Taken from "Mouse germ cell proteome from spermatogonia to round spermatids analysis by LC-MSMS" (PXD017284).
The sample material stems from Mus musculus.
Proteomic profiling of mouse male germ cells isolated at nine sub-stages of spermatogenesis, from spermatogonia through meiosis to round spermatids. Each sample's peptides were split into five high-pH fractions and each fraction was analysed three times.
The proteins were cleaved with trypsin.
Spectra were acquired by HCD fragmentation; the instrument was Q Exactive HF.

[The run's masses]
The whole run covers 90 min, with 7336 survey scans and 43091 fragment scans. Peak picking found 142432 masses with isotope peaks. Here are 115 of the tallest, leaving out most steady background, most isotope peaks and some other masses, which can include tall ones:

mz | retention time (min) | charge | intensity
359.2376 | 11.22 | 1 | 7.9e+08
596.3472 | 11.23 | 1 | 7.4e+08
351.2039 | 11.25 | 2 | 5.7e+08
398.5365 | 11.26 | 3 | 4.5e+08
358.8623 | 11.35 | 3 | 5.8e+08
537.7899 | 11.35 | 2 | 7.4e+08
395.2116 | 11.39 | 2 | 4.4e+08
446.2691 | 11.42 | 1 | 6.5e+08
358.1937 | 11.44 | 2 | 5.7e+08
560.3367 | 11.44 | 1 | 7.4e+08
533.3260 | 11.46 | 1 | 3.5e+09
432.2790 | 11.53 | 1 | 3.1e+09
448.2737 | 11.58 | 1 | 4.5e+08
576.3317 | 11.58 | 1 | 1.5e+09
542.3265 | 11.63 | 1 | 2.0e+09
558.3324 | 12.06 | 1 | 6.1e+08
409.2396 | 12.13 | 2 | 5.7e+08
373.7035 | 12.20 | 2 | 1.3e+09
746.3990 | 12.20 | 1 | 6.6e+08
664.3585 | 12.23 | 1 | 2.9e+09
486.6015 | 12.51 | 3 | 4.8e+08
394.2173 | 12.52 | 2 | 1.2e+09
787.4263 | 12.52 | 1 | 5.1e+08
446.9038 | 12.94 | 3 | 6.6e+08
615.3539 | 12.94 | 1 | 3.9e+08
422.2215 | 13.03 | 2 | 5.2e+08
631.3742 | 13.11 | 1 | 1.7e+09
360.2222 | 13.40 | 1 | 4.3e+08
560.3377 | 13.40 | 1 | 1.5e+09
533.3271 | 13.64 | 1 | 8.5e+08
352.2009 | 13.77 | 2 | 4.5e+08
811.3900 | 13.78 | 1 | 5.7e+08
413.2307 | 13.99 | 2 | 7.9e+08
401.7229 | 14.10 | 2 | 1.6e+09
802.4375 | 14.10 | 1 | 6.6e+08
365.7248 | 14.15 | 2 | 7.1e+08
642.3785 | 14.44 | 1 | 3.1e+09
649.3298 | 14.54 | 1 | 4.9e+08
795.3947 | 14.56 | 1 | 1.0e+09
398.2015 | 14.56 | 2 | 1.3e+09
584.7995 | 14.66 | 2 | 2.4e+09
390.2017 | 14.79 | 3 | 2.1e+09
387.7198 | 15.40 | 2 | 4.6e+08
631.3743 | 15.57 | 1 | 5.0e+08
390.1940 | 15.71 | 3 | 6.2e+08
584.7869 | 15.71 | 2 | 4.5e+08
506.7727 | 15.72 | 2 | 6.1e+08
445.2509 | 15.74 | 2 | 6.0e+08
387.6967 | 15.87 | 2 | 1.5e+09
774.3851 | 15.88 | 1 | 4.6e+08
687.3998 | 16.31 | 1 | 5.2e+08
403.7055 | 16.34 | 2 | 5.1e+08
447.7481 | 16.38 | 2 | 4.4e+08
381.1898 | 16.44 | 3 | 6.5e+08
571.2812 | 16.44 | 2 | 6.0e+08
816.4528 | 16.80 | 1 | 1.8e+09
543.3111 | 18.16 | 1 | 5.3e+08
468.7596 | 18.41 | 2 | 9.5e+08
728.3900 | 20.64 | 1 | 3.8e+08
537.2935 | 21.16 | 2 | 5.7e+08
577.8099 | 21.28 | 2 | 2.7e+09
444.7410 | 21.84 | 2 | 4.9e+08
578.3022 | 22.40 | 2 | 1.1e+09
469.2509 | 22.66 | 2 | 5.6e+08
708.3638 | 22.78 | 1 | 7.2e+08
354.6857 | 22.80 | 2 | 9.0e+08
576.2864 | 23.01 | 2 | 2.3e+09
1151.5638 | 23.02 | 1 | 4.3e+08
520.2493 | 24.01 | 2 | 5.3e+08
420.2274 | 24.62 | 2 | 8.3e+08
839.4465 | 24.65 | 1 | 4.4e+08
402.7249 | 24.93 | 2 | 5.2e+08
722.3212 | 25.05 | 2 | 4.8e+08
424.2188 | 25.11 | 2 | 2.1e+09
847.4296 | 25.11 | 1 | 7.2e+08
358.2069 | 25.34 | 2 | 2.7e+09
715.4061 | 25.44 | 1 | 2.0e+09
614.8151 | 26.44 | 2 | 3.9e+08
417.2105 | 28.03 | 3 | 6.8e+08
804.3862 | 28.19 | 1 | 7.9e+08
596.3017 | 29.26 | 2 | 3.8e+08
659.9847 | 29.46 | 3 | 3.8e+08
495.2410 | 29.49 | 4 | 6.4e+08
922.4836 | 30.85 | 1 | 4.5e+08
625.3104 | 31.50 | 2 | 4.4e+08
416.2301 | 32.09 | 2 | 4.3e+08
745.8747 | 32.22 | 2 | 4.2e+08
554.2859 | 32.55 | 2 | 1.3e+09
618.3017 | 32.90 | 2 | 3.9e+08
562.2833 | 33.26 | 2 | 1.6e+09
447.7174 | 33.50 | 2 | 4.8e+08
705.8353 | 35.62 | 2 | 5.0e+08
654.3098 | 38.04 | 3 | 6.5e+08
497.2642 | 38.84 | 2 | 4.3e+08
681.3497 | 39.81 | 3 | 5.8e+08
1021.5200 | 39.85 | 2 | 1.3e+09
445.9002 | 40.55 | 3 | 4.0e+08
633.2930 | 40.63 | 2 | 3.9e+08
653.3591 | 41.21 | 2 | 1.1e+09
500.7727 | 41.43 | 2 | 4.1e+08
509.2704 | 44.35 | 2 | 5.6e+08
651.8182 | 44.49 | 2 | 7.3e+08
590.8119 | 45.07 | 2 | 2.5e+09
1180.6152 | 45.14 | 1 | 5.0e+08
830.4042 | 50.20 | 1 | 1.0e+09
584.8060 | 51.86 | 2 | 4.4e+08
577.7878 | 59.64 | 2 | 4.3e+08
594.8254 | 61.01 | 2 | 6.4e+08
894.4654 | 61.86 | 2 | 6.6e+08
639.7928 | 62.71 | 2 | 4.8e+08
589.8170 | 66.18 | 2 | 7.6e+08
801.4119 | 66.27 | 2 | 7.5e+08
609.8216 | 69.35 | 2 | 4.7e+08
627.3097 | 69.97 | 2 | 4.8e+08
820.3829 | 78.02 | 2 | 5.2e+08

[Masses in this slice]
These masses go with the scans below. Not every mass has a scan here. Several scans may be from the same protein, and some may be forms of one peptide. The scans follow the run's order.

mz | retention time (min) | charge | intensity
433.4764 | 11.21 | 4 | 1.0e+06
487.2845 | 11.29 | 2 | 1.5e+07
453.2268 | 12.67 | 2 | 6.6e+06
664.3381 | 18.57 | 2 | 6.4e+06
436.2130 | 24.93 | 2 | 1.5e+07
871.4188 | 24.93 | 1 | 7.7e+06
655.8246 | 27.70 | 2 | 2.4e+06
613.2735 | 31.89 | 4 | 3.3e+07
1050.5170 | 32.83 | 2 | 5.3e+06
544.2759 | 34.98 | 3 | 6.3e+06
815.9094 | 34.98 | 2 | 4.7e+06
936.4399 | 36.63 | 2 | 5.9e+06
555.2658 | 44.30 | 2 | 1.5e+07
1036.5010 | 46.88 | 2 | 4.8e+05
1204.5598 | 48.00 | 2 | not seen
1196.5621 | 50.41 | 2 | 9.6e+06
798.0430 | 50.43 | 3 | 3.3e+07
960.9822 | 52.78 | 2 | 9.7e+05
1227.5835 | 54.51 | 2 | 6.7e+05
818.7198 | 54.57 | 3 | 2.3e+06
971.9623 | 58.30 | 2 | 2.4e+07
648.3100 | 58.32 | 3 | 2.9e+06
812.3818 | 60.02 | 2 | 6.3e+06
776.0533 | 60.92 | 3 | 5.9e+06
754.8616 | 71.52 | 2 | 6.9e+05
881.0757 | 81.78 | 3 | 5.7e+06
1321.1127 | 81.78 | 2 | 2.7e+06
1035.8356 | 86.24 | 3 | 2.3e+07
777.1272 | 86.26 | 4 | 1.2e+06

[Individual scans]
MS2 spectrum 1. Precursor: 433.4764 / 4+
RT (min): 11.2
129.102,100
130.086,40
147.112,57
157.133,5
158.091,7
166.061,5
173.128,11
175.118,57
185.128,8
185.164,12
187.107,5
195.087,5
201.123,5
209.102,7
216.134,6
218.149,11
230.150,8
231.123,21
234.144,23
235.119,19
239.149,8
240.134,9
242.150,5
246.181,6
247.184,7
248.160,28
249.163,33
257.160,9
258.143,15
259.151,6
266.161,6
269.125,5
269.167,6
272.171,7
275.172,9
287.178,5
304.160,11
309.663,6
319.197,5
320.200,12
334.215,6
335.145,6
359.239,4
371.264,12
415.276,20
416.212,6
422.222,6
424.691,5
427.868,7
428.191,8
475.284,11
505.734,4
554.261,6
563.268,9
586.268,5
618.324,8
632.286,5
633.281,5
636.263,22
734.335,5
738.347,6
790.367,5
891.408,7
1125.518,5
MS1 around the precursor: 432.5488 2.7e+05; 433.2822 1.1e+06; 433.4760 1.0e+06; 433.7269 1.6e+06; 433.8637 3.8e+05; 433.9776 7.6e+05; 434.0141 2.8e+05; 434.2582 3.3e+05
Identified fragments: y1+ = 175.118 | a2+ = 185.164 | y2+ = 304.160 | y10++ = 563.268 | y5+ = 618.324 | y1-NH3+ = 158.091 | y8+ = 891.408 | y5++ = 309.663 | y10-H2O++ = 554.261 | y10+ = 1125.518 | y7+ = 790.367 | y9-H2O++ = 505.734
Peptide call: IVQKHPHTGDGKEER
Conf.: probable, 90%

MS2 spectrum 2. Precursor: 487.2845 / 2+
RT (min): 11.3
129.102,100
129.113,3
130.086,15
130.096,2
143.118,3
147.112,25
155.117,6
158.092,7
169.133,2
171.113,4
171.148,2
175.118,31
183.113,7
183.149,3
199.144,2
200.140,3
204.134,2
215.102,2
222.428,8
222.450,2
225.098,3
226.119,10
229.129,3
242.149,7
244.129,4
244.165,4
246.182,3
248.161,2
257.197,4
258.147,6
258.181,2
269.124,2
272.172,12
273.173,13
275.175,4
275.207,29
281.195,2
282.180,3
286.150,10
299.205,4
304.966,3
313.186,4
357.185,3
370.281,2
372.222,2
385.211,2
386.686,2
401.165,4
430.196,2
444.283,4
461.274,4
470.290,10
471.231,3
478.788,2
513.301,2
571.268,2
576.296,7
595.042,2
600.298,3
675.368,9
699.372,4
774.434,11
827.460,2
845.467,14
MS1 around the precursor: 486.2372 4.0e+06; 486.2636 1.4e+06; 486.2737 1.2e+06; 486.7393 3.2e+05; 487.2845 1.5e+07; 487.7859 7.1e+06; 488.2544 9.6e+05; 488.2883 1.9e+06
Identified fragments: y1-H2O+ = 129.102 | y2+ = 275.207 | y1+ = 147.112 | y1-NH3+ = 130.086 | y8+ = 845.467 | y7+ = 774.434 | y6+ = 675.368 | b2-NH3+ = 183.113 | y5+ = 576.296 | y4+ = 461.274 | int VDAD = 401.165 | b3+ = 299.205 | b7+ = 699.372 | y2-H2O+ = 257.197 | b2+ = 200.140 | b3-NH3+ = 282.180 | int DADK = 430.196 | b8+ = 827.460 | int AVVD = 385.211 | b3-H2O+ = 281.195 | y3-H2O+ = 372.222 | b5+ = 513.301 | y2-NH3+ = 258.181
Peptide call: KAVVDADKK
Conf.: confident, 99%

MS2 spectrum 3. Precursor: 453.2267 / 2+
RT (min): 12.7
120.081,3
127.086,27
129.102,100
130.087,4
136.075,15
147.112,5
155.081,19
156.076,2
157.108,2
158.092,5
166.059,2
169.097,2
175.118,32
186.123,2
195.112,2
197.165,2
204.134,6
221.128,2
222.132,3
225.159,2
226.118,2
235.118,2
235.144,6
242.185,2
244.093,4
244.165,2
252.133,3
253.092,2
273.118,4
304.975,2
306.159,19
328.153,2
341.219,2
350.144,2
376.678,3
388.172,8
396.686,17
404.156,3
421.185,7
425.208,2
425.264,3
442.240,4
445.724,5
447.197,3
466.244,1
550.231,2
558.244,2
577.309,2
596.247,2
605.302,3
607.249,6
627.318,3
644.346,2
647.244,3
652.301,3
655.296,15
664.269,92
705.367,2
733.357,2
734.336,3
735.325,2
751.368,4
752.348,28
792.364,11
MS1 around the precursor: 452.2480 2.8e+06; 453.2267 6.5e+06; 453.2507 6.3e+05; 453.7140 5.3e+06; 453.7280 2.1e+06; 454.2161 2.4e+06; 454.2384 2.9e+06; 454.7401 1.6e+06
Identified fragments: y6+ = 664.269 | y1+ = 175.118 | y7++ = 396.686 | y7+ = 792.364 | y7-NH3++ = 388.172 | y3+ = 421.185 | y5+ = 607.249 | y1-NH3+ = 158.092 | int GGE = 244.093 | y2-NH3+ = 273.118 | y3-NH3+ = 404.156 | y6-NH3+ = 647.244 | b2+ = 242.185 | y4+ = 550.231 | b2-NH3+ = 225.159 | y1-H2O+ = 157.108
Peptide call: IKGGEMDR
Conf.: confident, 99%
Probably mixed in: GPPPHDMR (2+), giving b2+ = 155.081 | b3+ = 252.133 | y2+ = 306.159 | y4+ = 558.244 | y5+ = 655.296 | y6+ = 752.348

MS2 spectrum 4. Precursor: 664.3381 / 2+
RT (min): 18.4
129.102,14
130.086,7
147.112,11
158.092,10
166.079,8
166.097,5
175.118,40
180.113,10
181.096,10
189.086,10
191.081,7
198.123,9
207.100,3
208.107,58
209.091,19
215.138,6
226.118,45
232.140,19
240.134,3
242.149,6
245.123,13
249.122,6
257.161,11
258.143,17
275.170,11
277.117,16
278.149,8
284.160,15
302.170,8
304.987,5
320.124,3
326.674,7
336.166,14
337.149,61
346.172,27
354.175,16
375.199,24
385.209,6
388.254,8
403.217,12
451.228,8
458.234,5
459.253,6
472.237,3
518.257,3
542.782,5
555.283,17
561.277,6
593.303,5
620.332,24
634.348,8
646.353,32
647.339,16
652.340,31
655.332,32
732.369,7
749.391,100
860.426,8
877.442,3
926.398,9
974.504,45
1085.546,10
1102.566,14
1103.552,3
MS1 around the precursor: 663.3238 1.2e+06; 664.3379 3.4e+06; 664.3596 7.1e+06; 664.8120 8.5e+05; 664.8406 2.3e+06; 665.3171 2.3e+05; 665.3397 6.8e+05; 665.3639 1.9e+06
Identified fragments: y7+ = 749.391 | b3-NH3+ = 337.149 | b2-H2O+ = 208.107 | y9+ = 974.504 | b2+ = 226.118 | y1+ = 175.118 | precursor-H2O++ = 655.332 | y6+ = 652.340 | y7++ = 375.199 | b2-NH3+ = 209.091 | y2+ = 232.140 | y5+ = 555.283 | b3+ = 354.175 | y10+ = 1102.566 | b3-H2O+ = 336.166 | y1-NH3+ = 158.092 | a2+ = 198.123 | b4+ = 451.228 | y8-NH3+ = 860.426 | y6++ = 326.674 | y7-NH3+ = 732.369 | b5-H2O+ = 561.277 | y4+ = 458.234 | y10-H2O++ = 542.782 | int PPPPE = 518.257 | y8+ = 877.442
Peptide call: QPQPQPPPPEGR
Conf.: confident, 99%

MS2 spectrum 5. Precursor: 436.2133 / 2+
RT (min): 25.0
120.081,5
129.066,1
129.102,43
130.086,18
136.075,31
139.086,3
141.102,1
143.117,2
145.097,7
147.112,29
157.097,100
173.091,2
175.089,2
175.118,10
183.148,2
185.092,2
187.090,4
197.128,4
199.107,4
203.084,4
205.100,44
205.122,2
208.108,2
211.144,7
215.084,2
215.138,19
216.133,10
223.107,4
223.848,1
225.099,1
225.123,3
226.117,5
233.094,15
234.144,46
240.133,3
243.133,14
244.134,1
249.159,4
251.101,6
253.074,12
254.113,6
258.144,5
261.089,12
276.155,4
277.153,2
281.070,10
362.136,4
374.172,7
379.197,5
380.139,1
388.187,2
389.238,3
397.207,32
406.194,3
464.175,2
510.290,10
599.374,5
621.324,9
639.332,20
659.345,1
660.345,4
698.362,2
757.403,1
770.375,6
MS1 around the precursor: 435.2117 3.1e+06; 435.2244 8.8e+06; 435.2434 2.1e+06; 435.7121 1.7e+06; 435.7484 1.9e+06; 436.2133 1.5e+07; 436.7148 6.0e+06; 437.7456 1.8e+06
Identified fragments: y2+ = 234.144 | a2+ = 205.100 | y1-H2O+ = 129.102 | y3+ = 397.207 | imm(Y) = 136.075 | y1+ = 147.112 | y5+ = 639.332 | int EI-CO = 215.138 | y1-NH3+ = 130.086 | b2+ = 233.094 | int EI = 243.133 | int ME = 261.089 | y2-H2O+ = 216.133 | y4+ = 510.290 | y5-H2O+ = 621.324 | int MEI = 374.172 | y6+ = 770.375 | int YS = 251.101 | y3-H2O+ = 379.197 | int IY-CO = 249.159 | int YS-CO = 223.107 | b3+ = 362.136 | int EI-H2O = 225.123 | int EIY = 406.194 | int EIY-H2O = 388.187 | int IY = 277.153 | b2-H2O+ = 215.084
Peptide call: TMEIYSK
Conf.: confident, 99%

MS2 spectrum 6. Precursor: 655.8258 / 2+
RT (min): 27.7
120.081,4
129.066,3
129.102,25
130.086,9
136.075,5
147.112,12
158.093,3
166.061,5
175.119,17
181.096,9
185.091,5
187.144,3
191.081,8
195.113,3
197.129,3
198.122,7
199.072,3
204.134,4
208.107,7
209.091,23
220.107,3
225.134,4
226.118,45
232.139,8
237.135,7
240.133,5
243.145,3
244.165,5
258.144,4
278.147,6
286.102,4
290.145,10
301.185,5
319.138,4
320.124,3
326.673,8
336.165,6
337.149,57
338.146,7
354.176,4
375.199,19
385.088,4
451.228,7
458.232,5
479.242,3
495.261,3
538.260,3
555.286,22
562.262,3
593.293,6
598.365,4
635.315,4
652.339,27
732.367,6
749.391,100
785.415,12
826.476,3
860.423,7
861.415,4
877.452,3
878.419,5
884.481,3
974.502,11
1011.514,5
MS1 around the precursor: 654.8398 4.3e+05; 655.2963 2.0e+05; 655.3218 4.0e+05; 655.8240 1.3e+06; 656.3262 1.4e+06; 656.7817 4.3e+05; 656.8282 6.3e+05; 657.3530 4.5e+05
Compared with scan 4, the neutral mass is about 17.02 Da lighter. Shared peaks include scan 4's y4+, y5+, y6+, y6++, y7+, y7++, y8+ and y9+. Shifted by that mass: scan 4's b2+ to 209.091, b3+ to 337.149.
Identified fragments: y7+ = 749.391 | b3+ = 337.149 | int PQ = 226.118 | y6+ = 652.339 | b2+ = 209.091 | y5+ = 555.286 | y7++ = 375.199 | y1+ = 175.119 | y9+ = 974.502 | a2+ = 181.096 | y2+ = 232.139 | b2-H2O+ = 191.081 | y6++ = 326.673 | int PQPQ = 451.228 | y8-NH3+ = 860.423 | int PQ-CO = 198.122 | y7-NH3+ = 732.367 | y4+ = 458.232 | int QPQ = 354.176 | y6-NH3+ = 635.315 | b3-H2O+ = 319.138 | y5-NH3+ = 538.260 | b3-NH3+ = 320.124 | int PP = 195.113 | y1-NH3+ = 158.093 | y8+ = 877.452 | y9-NH3++ = 479.242 | b5+ = 562.262
Peptide call: (-17.03)-QPQPQPPPPEGR
Conf.: confident, 99%

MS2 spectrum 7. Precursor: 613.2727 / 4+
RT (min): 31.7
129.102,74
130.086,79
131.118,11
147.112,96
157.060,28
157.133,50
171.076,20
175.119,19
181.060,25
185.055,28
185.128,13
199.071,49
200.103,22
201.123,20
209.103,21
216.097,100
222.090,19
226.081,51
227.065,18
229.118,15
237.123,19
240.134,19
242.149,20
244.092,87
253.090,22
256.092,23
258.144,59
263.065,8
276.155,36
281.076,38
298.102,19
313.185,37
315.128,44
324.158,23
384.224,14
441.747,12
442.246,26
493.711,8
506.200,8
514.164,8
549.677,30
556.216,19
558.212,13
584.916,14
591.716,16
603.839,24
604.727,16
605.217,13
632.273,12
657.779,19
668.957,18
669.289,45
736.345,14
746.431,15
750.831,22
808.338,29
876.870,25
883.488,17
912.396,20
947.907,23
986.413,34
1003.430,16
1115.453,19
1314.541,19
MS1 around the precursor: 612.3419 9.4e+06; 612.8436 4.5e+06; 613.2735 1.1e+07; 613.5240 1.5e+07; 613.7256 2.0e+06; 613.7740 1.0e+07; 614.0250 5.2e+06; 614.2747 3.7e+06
Identified fragments: no ion series assigned
Peptide call: none found

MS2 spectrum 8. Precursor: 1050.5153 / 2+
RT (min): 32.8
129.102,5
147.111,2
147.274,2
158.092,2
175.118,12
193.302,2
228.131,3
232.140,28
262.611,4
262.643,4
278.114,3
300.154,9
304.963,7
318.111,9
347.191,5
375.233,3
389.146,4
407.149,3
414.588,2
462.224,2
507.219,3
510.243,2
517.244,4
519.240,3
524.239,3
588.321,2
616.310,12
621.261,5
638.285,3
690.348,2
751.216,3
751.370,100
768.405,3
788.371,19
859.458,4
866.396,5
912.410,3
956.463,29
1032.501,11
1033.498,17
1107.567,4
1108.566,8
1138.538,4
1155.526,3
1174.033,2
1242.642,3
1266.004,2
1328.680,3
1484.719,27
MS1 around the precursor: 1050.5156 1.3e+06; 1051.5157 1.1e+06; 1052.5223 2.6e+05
Identified fragments: y10+ = 956.463 | y16+ = 1484.719 | y8+ = 788.371 | b6+ = 616.310 | int DMA = 318.111 | y1-H2O+ = 129.102 | y3+ = 347.191 | int DMAA = 389.146 | y5+ = 519.240 | y4+ = 462.224 | y1+ = 147.111
Peptide call: VKDMAAPGTSSVPAPTAGN(+0.98)AEK
Conf.: probable, 90%

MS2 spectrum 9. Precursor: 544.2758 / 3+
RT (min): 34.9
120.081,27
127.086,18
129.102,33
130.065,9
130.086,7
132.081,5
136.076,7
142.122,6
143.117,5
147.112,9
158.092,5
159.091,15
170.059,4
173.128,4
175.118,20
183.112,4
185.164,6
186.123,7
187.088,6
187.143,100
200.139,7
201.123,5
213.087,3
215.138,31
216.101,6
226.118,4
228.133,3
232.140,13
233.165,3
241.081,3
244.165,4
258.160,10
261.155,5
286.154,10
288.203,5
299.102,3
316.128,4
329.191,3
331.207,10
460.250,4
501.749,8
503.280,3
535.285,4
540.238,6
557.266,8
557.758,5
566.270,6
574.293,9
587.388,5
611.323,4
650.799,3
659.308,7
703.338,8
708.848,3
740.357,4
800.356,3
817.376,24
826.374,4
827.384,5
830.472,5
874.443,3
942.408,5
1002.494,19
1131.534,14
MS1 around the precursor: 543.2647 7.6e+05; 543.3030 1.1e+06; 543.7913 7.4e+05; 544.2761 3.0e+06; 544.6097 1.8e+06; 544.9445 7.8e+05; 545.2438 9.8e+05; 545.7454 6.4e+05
Identified fragments: a2+ = 187.143 | b2+ = 215.138 | y7+ = 817.376 | y1+ = 175.118 | y9+ = 1002.494 | imm(W) = 159.091 | y10+ = 1131.534 | y2+ = 232.140 | int VW = 286.154 | int VW-CO = 258.160 | y3+ = 331.207 | y5+ = 574.293 | y5-NH3+ = 557.266 | y6+ = 703.338 | y9++ = 501.749 | y11++ = 659.308 | int GK = 186.123 | y10++ = 566.270 | y10-NH3++ = 557.758 | y1-NH3+ = 158.092 | y4+ = 460.250 | int WE = 316.128 | y7-NH3+ = 800.356 | y12++ = 708.848
Peptide call: TIVWEGKNENEVGR
Conf.: confident, 99%

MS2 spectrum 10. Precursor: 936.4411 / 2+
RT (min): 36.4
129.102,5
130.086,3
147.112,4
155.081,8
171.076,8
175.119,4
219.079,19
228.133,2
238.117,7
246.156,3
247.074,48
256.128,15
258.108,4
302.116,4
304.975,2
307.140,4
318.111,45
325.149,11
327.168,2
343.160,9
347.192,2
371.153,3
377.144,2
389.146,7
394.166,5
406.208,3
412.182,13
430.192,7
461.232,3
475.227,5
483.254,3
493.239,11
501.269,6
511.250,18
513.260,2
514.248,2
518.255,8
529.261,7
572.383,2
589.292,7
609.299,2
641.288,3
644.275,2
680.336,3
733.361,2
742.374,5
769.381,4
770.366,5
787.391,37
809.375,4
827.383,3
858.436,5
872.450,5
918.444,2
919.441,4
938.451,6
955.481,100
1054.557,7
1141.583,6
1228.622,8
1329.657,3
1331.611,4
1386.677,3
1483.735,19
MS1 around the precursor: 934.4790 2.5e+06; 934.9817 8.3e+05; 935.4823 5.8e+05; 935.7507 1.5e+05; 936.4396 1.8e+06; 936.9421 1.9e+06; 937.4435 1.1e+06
Identified fragments: y10+ = 955.481 | b2+ = 247.074 | b3+ = 318.111 | y8+ = 787.391 | a2+ = 219.079 | y16+ = 1483.735 | int PGT = 256.128 | int PGTS = 343.160 | y5+ = 518.255 | y13+ = 1228.622 | int PG = 155.081 | int PGTSSV = 529.261 | y11+ = 1054.557 | y6+ = 589.292 | int PGT-H2O = 238.117 | int PGTSS = 430.192 | b4+ = 389.146 | y12+ = 1141.583 | y10-NH3+ = 938.451 | y9+ = 858.436 | y8-NH3+ = 770.366 | y1-H2O+ = 129.102 | y16++ = 742.374 | y1+ = 147.112 | y8-H2O+ = 769.381 | y15+ = 1386.677 | y4+ = 461.232 | y1-NH3+ = 130.086 | y14+ = 1329.657 | b7+ = 644.275 | y16-H2O++ = 733.361 | int APGT = 327.168 | y3+ = 347.192
Peptide call: DMAAPGTSSVPAPTAGNAEK
Conf.: confident, 99%

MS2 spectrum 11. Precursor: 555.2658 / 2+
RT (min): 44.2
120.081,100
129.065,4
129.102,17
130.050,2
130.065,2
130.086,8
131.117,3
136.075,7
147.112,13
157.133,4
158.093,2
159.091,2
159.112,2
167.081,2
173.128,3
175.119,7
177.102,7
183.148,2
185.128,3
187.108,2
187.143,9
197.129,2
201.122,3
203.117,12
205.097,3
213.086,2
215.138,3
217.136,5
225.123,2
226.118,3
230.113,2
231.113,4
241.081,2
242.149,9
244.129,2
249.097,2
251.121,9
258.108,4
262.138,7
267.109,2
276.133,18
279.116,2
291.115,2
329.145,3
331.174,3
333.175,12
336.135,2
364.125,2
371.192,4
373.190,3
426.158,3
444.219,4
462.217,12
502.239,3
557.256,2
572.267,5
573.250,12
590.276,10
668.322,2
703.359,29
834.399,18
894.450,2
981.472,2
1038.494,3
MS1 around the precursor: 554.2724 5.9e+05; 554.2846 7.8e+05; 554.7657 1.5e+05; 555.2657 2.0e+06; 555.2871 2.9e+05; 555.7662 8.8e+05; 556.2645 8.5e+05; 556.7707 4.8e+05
Identified fragments: imm(F) = 120.081 | y6+ = 703.359 | y7+ = 834.399 | b3+ = 276.133 | y1-H2O+ = 129.102 | y1+ = 147.112 | y5-NH3+ = 573.250 | y3+ = 333.175 | y4+ = 462.217 | y5+ = 590.276 | int LQ = 242.149 | int FM-CO = 251.121 | y1-NH3+ = 130.086 | y2+ = 262.138 | int GF-CO = 177.102 | y5-H2O+ = 572.267 | b2+ = 129.065 | int LQE = 371.192 | int QE = 258.108 | int QEA = 329.145 | int MLQ = 373.190 | int GF = 205.097 | y9+ = 1038.494 | int FM = 279.116 | int GFM = 336.135 | y8+ = 981.472 | y2-H2O+ = 244.129 | int QE-CO = 230.113
Peptide call: AGFMLQEADK
Conf.: confident, 99%

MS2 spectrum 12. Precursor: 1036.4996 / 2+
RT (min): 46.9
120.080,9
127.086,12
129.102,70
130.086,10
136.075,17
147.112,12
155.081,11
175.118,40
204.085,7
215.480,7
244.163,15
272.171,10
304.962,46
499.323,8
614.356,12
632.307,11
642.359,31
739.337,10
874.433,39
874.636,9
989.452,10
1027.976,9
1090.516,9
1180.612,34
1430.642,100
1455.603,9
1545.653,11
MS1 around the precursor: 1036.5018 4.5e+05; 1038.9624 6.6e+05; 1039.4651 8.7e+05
Identified fragments: y13+ = 1430.642 | y1+ = 175.118 | y8+ = 874.433 | b5+ = 642.359 | y14+ = 1545.653 | y6+ = 632.307 | y9+ = 989.452 | precursor-NH3++ = 1027.976 | y10+ = 1090.516
Peptide call: KVWLDPNETN(+0.98)EIANANSR
Conf.: probable, 90%

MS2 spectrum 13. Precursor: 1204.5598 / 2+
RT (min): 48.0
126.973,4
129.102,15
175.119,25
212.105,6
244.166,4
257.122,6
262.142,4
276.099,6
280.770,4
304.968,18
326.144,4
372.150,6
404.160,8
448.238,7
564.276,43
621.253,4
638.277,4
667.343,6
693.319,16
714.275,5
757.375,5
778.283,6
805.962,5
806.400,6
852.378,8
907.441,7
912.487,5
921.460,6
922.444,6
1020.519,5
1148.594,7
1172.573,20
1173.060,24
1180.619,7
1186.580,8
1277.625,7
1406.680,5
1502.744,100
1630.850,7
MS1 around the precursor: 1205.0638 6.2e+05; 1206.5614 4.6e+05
Identified fragments: y12+ = 1502.744 | y4+ = 564.276 | y1+ = 175.119 | y5+ = 693.319 | b3+ = 404.160 | y13+ = 1630.850 | y7+ = 907.441 | y10+ = 1277.625 | y9+ = 1148.594 | b6+ = 778.283 | b2+ = 276.099 | y6+ = 806.400 | int QQ = 257.122 | int QEN = 372.150 | y8+ = 1020.519
Peptide call: M(+15.99)QQENMKPQEQLTLEPYER
Conf.: confident, 98%

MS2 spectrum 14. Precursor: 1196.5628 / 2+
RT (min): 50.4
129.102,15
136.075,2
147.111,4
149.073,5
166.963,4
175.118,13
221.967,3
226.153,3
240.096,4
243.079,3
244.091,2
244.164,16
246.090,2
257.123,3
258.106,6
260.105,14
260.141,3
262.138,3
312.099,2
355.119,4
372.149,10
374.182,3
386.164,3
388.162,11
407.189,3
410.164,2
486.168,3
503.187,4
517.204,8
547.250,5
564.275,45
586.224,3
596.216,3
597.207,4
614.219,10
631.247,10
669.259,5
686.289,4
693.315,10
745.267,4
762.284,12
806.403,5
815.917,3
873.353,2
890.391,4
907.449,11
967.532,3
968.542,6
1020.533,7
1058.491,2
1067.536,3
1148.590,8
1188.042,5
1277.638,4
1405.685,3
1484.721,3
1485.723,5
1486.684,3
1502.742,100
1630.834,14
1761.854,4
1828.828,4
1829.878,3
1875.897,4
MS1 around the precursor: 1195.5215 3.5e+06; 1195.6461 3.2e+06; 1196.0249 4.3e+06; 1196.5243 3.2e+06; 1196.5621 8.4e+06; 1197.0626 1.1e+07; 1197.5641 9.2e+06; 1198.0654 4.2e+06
Relative to scan 13, this peptide measures about 15.99 Da lighter. The peaks in common include scan 13's y5+, y6+, y7+, y8+, y9+, y10+, y12+ and y13+. Shifted by that mass: that scan's b2+ to 260.105, b3+ to 388.162, b6+ to 762.284.
Identified fragments: y12+ = 1502.742 | y4+ = 564.275 | y13+ = 1630.834 | b2+ = 260.105 | y1+ = 175.118 | b6+ = 762.284 | y7+ = 907.449 | b3+ = 388.162 | b5+ = 631.247 | int QEN = 372.149 | b5-NH3+ = 614.219 | y5+ = 693.315 | y9+ = 1148.590 | b4+ = 517.204 | y8+ = 1020.533 | int QE = 258.106 | y4-NH3+ = 547.250 | y6+ = 806.403 | y12-NH3+ = 1485.723 | precursor-NH3++ = 1188.042 | b6-NH3+ = 745.267 | y10+ = 1277.638 | int QENM = 503.187 | y15+ = 1875.897 | b15+ = 1828.828 | y14+ = 1761.854 | int QE-H2O = 240.096 | b7+ = 890.391 | int MK = 260.141 | int QQ = 257.123 | int KP = 226.153 | y11+ = 1405.685 | y13++ = 815.917 | int QQE = 386.164 | b2-NH3+ = 243.079 | y12-H2O+ = 1484.721 | int NMK = 374.182 | y17-NH3++ = 1058.491 | int EN = 244.091 | int NM = 246.090 | b7-NH3+ = 873.353 | imm(Y) = 136.075
Peptide call: MQQENMKPQEQLTLEPYER
Conf.: confident, 99%

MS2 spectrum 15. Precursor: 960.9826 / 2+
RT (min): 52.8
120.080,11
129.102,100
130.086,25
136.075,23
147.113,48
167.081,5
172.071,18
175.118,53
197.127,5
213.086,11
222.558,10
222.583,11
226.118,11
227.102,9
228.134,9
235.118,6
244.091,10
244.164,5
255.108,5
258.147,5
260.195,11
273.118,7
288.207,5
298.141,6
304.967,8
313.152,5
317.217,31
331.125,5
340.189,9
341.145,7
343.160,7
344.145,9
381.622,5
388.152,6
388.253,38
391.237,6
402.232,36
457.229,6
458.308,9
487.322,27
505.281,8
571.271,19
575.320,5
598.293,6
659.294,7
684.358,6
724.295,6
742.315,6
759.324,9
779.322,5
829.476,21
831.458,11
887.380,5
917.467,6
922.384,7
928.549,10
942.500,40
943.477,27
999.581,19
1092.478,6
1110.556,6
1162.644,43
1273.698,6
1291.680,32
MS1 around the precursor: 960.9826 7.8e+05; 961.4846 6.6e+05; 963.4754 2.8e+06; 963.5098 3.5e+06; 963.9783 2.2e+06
Identified fragments: y1-H2O+ = 129.102 | y1+ = 147.113 | y11+ = 1162.644 | y4+ = 388.253 | y12+ = 1291.680 | y3+ = 317.217 | y5+ = 487.322 | y1-NH3+ = 130.086 | imm(Y) = 136.075 | y8+ = 829.476 | y10+ = 999.581 | b2+ = 172.071 | y2+ = 260.195 | y9+ = 928.549 | int NE = 244.091 | int VAG = 228.134 | b7+ = 759.324 | b8+ = 922.384 | int VNE = 343.160 | b3+ = 273.118 | b12-H2O++ = 659.294 | b10+ = 1092.478 | b4+ = 388.152 | y12-H2O+ = 1273.698 | b3-H2O+ = 255.108 | int NTD = 331.125
Peptide call: GNTDNKEYAVNEVVAGIK
Conf.: confident, 99%

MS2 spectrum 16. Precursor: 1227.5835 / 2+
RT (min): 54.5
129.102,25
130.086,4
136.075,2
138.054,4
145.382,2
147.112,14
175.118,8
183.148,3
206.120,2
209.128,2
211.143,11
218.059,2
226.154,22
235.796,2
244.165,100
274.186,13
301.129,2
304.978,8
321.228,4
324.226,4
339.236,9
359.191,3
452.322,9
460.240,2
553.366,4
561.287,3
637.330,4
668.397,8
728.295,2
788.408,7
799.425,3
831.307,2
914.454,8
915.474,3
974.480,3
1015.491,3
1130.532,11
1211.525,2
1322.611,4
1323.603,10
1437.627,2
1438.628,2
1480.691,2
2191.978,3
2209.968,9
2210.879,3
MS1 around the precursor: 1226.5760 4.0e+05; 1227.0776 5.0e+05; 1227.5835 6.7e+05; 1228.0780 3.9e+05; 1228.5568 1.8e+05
Identified fragments: y2+ = 244.165 | y1-H2O+ = 129.102 | b2+ = 226.154 | y1+ = 147.112 | int PL = 211.143 | b10+ = 1130.532 | y12+ 13C = 1323.603 | y20-NH3+ = 2209.968 | b4+ = 452.322 | b3+ = 339.236 | b8+ = 914.454 | b6+ = 668.397 | y7+ = 788.408 | b3-H2O+ = 321.228 | y12+ = 1322.611 | b5+ = 553.366 | y1-NH3+ = 130.086 | int PLL = 324.226 | y5+ = 561.287 | int PL-CO = 183.148 | b20-NH3+ = 2191.978 | b9+ = 1015.491 | y3+ = 359.191 | b7+ = 799.425 | y13+ 13C = 1438.628 | y13+ = 1437.627 | b2-NH3+ = 209.128 | y4+ = 460.240 | imm(Y) = 136.075
Peptide call: KPLLTDMDTN(+0.98)GYEANNLTTDPK via the M+2 peak
Conf.: likely, 65%
Next best: KPLLTDMDTNGYEAN(+0.98)NLTTDPK via the M+2 peak (unlikely, 20%)

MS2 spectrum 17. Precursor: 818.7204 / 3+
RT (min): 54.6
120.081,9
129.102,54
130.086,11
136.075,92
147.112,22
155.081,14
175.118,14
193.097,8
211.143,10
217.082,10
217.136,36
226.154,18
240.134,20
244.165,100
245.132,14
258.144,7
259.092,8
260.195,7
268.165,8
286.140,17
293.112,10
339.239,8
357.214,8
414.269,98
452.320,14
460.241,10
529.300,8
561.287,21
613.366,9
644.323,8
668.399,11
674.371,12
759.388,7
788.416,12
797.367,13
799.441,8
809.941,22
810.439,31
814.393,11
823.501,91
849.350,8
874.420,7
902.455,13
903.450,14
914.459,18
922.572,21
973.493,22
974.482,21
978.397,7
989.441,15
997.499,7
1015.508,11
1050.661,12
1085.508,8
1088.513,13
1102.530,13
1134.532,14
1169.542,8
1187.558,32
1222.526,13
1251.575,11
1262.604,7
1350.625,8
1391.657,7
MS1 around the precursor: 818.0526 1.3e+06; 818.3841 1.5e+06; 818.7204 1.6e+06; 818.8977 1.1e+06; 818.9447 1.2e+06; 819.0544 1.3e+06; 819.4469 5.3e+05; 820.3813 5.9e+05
Identified fragments: y2+ = 244.165 | imm(Y) = 136.075 | y1-H2O+ = 129.102 | b11+ = 1187.558 | y9+ = 973.493 | y1+ = 147.112 | y5+ = 561.287 | b8+ = 914.459 | b2+ = 226.154 | b4+ = 452.320 | y8+ = 902.455 | y10+ = 1102.530 | y6+ = 674.371 | y7+ = 788.416 | b9+ = 1015.508 | b6+ = 668.399 | y1-NH3+ = 130.086 | y4+ = 460.241 | b3+ = 339.239 | b12+ = 1350.625 | y10-NH3+ = 1085.508 | b7+ = 799.441 | b11-H2O+ = 1169.542 | b9-H2O+ = 997.499
Peptide call: KPLLTDMDTN(+0.98)GYEANNLTTDPK via the M+2 peak
Conf.: probable, 90%

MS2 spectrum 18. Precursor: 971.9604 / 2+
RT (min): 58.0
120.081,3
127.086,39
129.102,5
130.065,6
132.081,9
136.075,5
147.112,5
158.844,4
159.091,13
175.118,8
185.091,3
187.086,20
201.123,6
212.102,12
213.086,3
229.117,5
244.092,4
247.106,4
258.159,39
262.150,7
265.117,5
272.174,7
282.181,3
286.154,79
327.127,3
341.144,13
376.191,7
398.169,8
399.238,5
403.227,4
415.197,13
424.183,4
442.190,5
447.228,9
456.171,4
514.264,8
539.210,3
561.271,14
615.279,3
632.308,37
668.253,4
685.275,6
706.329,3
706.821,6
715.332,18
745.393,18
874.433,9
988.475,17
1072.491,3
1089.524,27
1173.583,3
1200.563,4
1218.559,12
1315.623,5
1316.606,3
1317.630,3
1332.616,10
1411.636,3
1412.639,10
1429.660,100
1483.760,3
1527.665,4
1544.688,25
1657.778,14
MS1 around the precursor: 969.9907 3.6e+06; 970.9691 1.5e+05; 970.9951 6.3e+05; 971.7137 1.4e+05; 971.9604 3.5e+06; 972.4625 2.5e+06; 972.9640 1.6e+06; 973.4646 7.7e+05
Compared with scan 12, the neutral mass is about 129.08 Da lighter. Shared peaks include scan 12's y1+, y6+ and y8+.
Identified fragments: y13+ = 1429.660 | b2+ = 286.154 | a2+ = 258.159 | y6+ = 632.308 | y10+ = 1089.524 | y14+ = 1544.688 | y7+ = 745.393 | y13++ = 715.332 | y9+ = 988.475 | y15+ = 1657.778 | y5+ = 561.271 | int WLD = 415.197 | int PNE = 341.144 | imm(W) = 159.091 | int PN = 212.102 | y11+ = 1218.559 | y13-NH3+ = 1412.639 | y12+ = 1332.616 | y8+ = 874.433 | y4+ = 447.228 | b4+ = 514.264 | y1+ = 175.118 | y3+ = 376.191 | y2+ = 262.150 | y13-NH3++ = 706.821 | int LD-CO = 201.123 | int PNETNE = 685.275 | int PNET = 442.190 | b3+ = 399.238 | int LD = 229.117 | int DPNE = 456.171 | y14-NH3+ = 1527.665 | int NE = 244.092 | y11-H2O+ = 1200.563 | int DP = 213.086 | y13-H2O++ = 706.329 | y6-NH3+ = 615.279 | int DP-CO = 185.091 | int DPN = 327.127 | y10-NH3+ = 1072.491
Peptide call: VWLDPNETNEIANANSR
Conf.: confident, 99%

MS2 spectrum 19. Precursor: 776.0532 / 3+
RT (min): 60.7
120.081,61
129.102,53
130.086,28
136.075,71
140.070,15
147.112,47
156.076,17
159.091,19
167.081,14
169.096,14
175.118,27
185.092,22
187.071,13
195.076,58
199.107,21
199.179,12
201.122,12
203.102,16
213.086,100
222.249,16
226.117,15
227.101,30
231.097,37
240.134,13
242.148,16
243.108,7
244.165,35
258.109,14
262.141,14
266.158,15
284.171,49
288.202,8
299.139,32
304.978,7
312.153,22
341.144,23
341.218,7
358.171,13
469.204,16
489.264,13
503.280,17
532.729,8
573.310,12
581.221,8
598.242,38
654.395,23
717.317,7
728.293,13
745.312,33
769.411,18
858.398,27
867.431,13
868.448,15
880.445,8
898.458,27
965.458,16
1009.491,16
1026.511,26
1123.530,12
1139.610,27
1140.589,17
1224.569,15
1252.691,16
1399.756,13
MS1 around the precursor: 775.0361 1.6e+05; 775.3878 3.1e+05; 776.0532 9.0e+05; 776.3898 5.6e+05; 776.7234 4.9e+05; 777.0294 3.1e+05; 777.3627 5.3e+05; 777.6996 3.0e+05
Identified fragments: b2-H2O+ = 213.086 | imm(F) = 120.081 | y1-H2O+ = 129.102 | y2+ = 284.171 | y1+ = 147.112 | int PENQE = 598.242 | b2+ = 231.097 | int PENQEF = 745.312 | y1-NH3+ = 130.086 | y8+ = 898.458 | y10+ = 1139.610 | y9+ = 1026.511 | int PEN = 341.144 | y6+ = 654.395 | b3-H2O+ = 312.153 | y7+ = 769.411 | int PENQ = 469.204 | y9-NH3+ = 1009.491 | a2+ = 203.102 | y11+ = 1252.691 | y2-H2O+ = 266.158 | y12+ = 1399.756 | y8-H2O+ = 880.445
Peptide call: ETVPENQEFILQEDGTLVHK
Conf.: confident, 99%

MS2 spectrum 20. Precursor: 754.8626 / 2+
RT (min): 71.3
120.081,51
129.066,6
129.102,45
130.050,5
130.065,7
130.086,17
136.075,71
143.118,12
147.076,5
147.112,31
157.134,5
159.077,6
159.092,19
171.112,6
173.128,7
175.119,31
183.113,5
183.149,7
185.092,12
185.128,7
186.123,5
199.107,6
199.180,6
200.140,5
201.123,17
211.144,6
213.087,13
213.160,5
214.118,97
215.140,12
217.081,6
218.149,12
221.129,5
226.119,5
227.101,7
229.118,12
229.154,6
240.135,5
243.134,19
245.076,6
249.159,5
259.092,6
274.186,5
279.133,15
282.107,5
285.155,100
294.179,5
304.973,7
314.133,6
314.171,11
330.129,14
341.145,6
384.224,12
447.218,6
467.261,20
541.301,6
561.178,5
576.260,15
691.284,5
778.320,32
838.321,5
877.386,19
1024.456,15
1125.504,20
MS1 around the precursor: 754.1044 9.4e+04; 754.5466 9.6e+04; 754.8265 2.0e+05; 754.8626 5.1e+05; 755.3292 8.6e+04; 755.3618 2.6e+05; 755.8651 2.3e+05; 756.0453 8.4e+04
Identified fragments: b3+ = 285.155 | b2+ = 214.118 | imm(F) = 120.081 | y1-H2O+ = 129.102 | y7+ = 778.320 | y1+ = 147.112 | y10+ = 1125.504 | b5-H2O+ = 467.261 | y8+ = 877.386 | y2-NH3+ = 201.123 | y1-NH3+ = 130.086 | y9+ = 1024.456 | y5+ = 576.260 | int AV-CO = 143.118 | b4+ = 384.224 | y2+ = 218.149 | int LA = 185.128 | int AV = 171.112 | int DE-CO = 217.081 | int DE = 245.076 | y4+ = 447.218 | y2-H2O+ = 200.140 | y6+ = 691.284 | int LA-CO = 157.134 | a2+ = 186.123
Peptide call: (+43.01)-GLAVTFVSDENDAK
Conf.: probable, 90%

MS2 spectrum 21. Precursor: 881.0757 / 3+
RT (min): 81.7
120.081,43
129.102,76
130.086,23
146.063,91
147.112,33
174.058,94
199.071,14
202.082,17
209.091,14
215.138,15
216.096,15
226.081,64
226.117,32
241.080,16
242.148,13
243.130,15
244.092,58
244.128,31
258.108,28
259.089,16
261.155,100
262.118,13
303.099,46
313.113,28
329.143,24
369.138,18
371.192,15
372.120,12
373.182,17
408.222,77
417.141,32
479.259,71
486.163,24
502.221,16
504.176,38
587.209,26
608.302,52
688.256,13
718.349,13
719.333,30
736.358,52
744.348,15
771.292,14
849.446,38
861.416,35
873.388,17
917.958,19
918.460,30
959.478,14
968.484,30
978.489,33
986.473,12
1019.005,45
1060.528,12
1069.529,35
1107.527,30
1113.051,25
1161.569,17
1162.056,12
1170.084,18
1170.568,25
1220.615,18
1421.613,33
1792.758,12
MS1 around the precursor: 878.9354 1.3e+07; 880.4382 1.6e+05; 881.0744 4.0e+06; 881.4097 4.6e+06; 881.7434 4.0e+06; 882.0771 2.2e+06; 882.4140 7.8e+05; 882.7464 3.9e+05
Identified fragments: y2+ = 261.155 | b1+ = 174.058 | a1+ = 146.063 | y3+ = 408.222 | y1-H2O+ = 129.102 | y4+ = 479.259 | int EN-H2O = 226.081 | int EN = 244.092 | y6+ = 736.358 | y5+ = 608.302 | b2+ = 303.099 | y17++ = 1019.005 | imm(F) = 120.081 | b4+ = 504.176 | y7+ = 849.446 | y18++ = 1069.529 | y14++ = 861.416 | y8+ = 978.489 | y1+ = 147.112 | b12+ = 1421.613 | b3+ = 417.141 | y2-NH3+ = 244.128 | y9+ = 1107.527 | y6-NH3+ = 719.333 | y15++ 13C = 918.460 | y16++ = 968.484 | int QE = 258.108 | b5-H2O+ = 587.209 | y19++ = 1113.051 | b4-H2O+ = 486.163 | int QEA = 329.143 | y1-NH3+ = 130.086 | y15++ = 917.958 | y10+ = 1220.615 | int SRE = 373.182 | int NS = 202.082 | int EE = 259.089 | int EE-H2O = 241.080 | int SREE = 502.221 | int ELQ = 371.192 | int EN-CO = 216.096 | int TI = 215.138 | y16-H2O++ = 959.478 | b6-H2O+ = 688.256 | int LQ = 242.148 | int FN = 262.118 | y6-H2O+ = 718.349 | y18-H2O++ = 1060.528
Peptide call: (+42.01)-MENSTTTISREELEELQEAFNK
Conf.: confident, 99%

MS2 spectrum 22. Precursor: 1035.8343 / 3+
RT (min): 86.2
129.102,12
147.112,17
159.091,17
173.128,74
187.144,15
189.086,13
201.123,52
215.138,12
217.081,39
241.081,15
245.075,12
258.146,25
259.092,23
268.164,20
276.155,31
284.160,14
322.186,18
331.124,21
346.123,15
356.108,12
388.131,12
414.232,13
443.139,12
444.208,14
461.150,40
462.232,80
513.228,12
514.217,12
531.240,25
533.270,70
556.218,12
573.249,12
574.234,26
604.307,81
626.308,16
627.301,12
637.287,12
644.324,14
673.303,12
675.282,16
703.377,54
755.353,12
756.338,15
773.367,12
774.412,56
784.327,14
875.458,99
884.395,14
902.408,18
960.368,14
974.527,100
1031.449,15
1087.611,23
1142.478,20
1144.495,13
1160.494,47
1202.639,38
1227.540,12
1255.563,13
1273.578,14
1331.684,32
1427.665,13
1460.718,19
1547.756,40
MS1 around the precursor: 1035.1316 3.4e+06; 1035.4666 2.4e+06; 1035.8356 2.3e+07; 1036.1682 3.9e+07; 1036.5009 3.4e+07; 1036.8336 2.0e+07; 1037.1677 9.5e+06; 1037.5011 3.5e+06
Identified fragments: y9+ = 974.527 | y8+ = 875.458 | y5+ = 604.307 | y3+ = 462.232 | a2+ = 173.128 | y4+ = 533.270 | y7+ = 774.412 | y6+ = 703.377 | b2+ = 201.123 | b10+ = 1160.494 | int SEED = 461.150 | y14+ = 1547.756 | int SE = 217.081 | y11+ = 1202.639 | y12+ = 1331.684 | y2+ = 276.155 | y2-H2O+ = 258.146 | b5+ = 531.240 | int EE = 259.092 | y10+ = 1087.611 | int SNE = 331.124 | b10-H2O+ = 1142.478 | y13+ = 1460.718 | b8+ = 902.408 | imm(W) = 159.091 | y1+ = 147.112 | b6-H2O+ = 626.308 | b7-NH3+ = 756.338 | b9+ = 1031.449 | int EE-H2O = 241.081 | int SEE = 346.123 | int TL-CO = 187.144 | b11+ = 1273.578 | b8-H2O+ = 884.395 | b6+ = 644.324 | int SNEL = 444.208 | b11-H2O+ = 1255.563 | int SE-CO = 189.086 | int ED = 245.075 | b7-H2O+ = 755.353 | int EEE = 388.131 | b6-NH3+ = 627.301 | b5-NH3+ = 514.217 | b7+ = 773.367 | b5-H2O+ = 513.228 | y1-H2O+ = 129.102 | int TL = 215.138
Peptide call: TVSNELEEEELATLSEEDIVTAVAAWEK
Conf.: confident, 99%

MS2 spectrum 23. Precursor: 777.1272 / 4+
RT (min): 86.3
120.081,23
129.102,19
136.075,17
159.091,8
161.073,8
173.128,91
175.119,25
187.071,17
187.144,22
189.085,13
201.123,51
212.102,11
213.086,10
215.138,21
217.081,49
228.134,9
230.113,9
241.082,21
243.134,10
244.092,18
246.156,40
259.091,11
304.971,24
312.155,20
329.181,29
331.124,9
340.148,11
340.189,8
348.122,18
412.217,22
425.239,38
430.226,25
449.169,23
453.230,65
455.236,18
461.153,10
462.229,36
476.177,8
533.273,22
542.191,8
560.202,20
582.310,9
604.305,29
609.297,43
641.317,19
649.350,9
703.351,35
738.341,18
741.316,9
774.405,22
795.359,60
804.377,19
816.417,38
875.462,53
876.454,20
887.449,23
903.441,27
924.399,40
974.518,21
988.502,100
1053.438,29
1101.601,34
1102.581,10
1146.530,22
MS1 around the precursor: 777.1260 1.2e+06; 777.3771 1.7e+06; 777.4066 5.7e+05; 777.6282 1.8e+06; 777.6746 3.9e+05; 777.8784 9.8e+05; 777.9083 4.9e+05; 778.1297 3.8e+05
Same neutral mass as scan 22, at another charge and at about the same time. Shared peaks include that scan's b2+, y3+, y4+, y5+, y7+, y8+ and y9+.
Identified fragments: a2+ = 173.128 | y8+ = 875.462 | b2+ = 201.123 | y3+ = 462.229 | y5+ = 604.305 | y4+ = 533.273 | y7+ = 774.405 | y9+ = 974.518 | y1-H2O+ = 129.102 | int SNE = 331.124 | imm(W) = 159.091
Peptide call: TVSNELEEEELATLSEEDIVTAVAAWEK
Conf.: probable, 90%

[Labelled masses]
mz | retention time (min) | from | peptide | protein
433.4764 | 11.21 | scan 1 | IVQKHPHTGDGKEER | Dap
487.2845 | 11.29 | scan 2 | KAVVDADKK | Ddx46
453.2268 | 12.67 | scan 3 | IKGGEMDR | Mars1
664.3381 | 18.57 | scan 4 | QPQPQPPPPEGR | Mars1
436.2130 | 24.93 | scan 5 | TMEIYSK | Rfc2
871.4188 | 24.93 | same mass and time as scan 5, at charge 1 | TMEIYSK | Rfc2
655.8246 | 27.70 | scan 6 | (-17.03)-QPQPQPPPPEGR | Mars1
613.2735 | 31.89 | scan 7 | no label | -
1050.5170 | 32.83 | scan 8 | VKDMAAPGTSSVPAPTAGN(+0.98)AEK | Ddx46
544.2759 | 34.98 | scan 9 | TIVWEGKNENEVGR | Gmds
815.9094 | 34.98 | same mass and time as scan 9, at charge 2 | TIVWEGKNENEVGR | Gmds
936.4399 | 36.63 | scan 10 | DMAAPGTSSVPAPTAGNAEK | Ddx46
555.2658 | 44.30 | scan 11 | AGFMLQEADK | Pls1
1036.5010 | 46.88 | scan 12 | KVWLDPNETN(+0.98)EIANANSR | Rpl19
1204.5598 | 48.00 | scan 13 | M(+15.99)QQENMKPQEQLTLEPYER | Fbl
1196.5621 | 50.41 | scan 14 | MQQENMKPQEQLTLEPYER | Fbl
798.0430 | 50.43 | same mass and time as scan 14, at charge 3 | MQQENMKPQEQLTLEPYER | Fbl
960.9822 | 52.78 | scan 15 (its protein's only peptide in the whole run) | GNTDNKEYAVNEVVAGIK | Morf4l1 (rests on one peptide)
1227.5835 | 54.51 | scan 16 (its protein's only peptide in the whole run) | KPLLTDMDTN(+0.98)GYEANNLTTDPK via the M+2 peak (uncertain) | Mier1 (rests on one peptide)
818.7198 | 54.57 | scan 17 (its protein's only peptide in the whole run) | KPLLTDMDTN(+0.98)GYEANNLTTDPK via the M+2 peak | Mier1 (rests on one peptide)
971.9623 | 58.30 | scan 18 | VWLDPNETNEIANANSR | Rpl19
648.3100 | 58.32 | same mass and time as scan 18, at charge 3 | VWLDPNETNEIANANSR | Rpl19
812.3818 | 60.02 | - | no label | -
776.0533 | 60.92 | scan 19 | ETVPENQEFILQEDGTLVHK | Galnt12
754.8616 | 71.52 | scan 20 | (+43.01)-GLAVTFVSDENDAK | Ddx39a
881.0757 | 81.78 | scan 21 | (+42.01)-MENSTTTISREELEELQEAFNK | Pls1
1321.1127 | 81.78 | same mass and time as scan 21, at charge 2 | (+42.01)-MENSTTTISREELEELQEAFNK | Pls1
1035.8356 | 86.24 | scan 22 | TVSNELEEEELATLSEEDIVTAVAAWEK | Mars1
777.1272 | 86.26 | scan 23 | TVSNELEEEELATLSEEDIVTAVAAWEK | Mars1

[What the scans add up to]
- Scans 2, 8 and 10: 3 peptides of Probable ATP-dependent RNA helicase DDX46 (Ddx46, Q569Z5). These scans cover residues 272-280 and 827-848 of its 1032 residues.
- Scans 3, 4, 6, 22 and 23: 3 peptides of Methionine--tRNA ligase, cytoplasmic (Mars1, Q68FL6). These scans cover residues 205-244 and 730-737 of its 902 residues.
- Scans 11 and 21: 2 peptides of Plastin-1 (Pls1, Q3V0K9). These scans cover residues 1-22 and 336-345 of its 630 residues.
- Scans 12 and 18: 2 peptides of Large ribosomal subunit protein eL19 (Rpl19, P84099). These scans cover residues 21-38 of its 196 residues.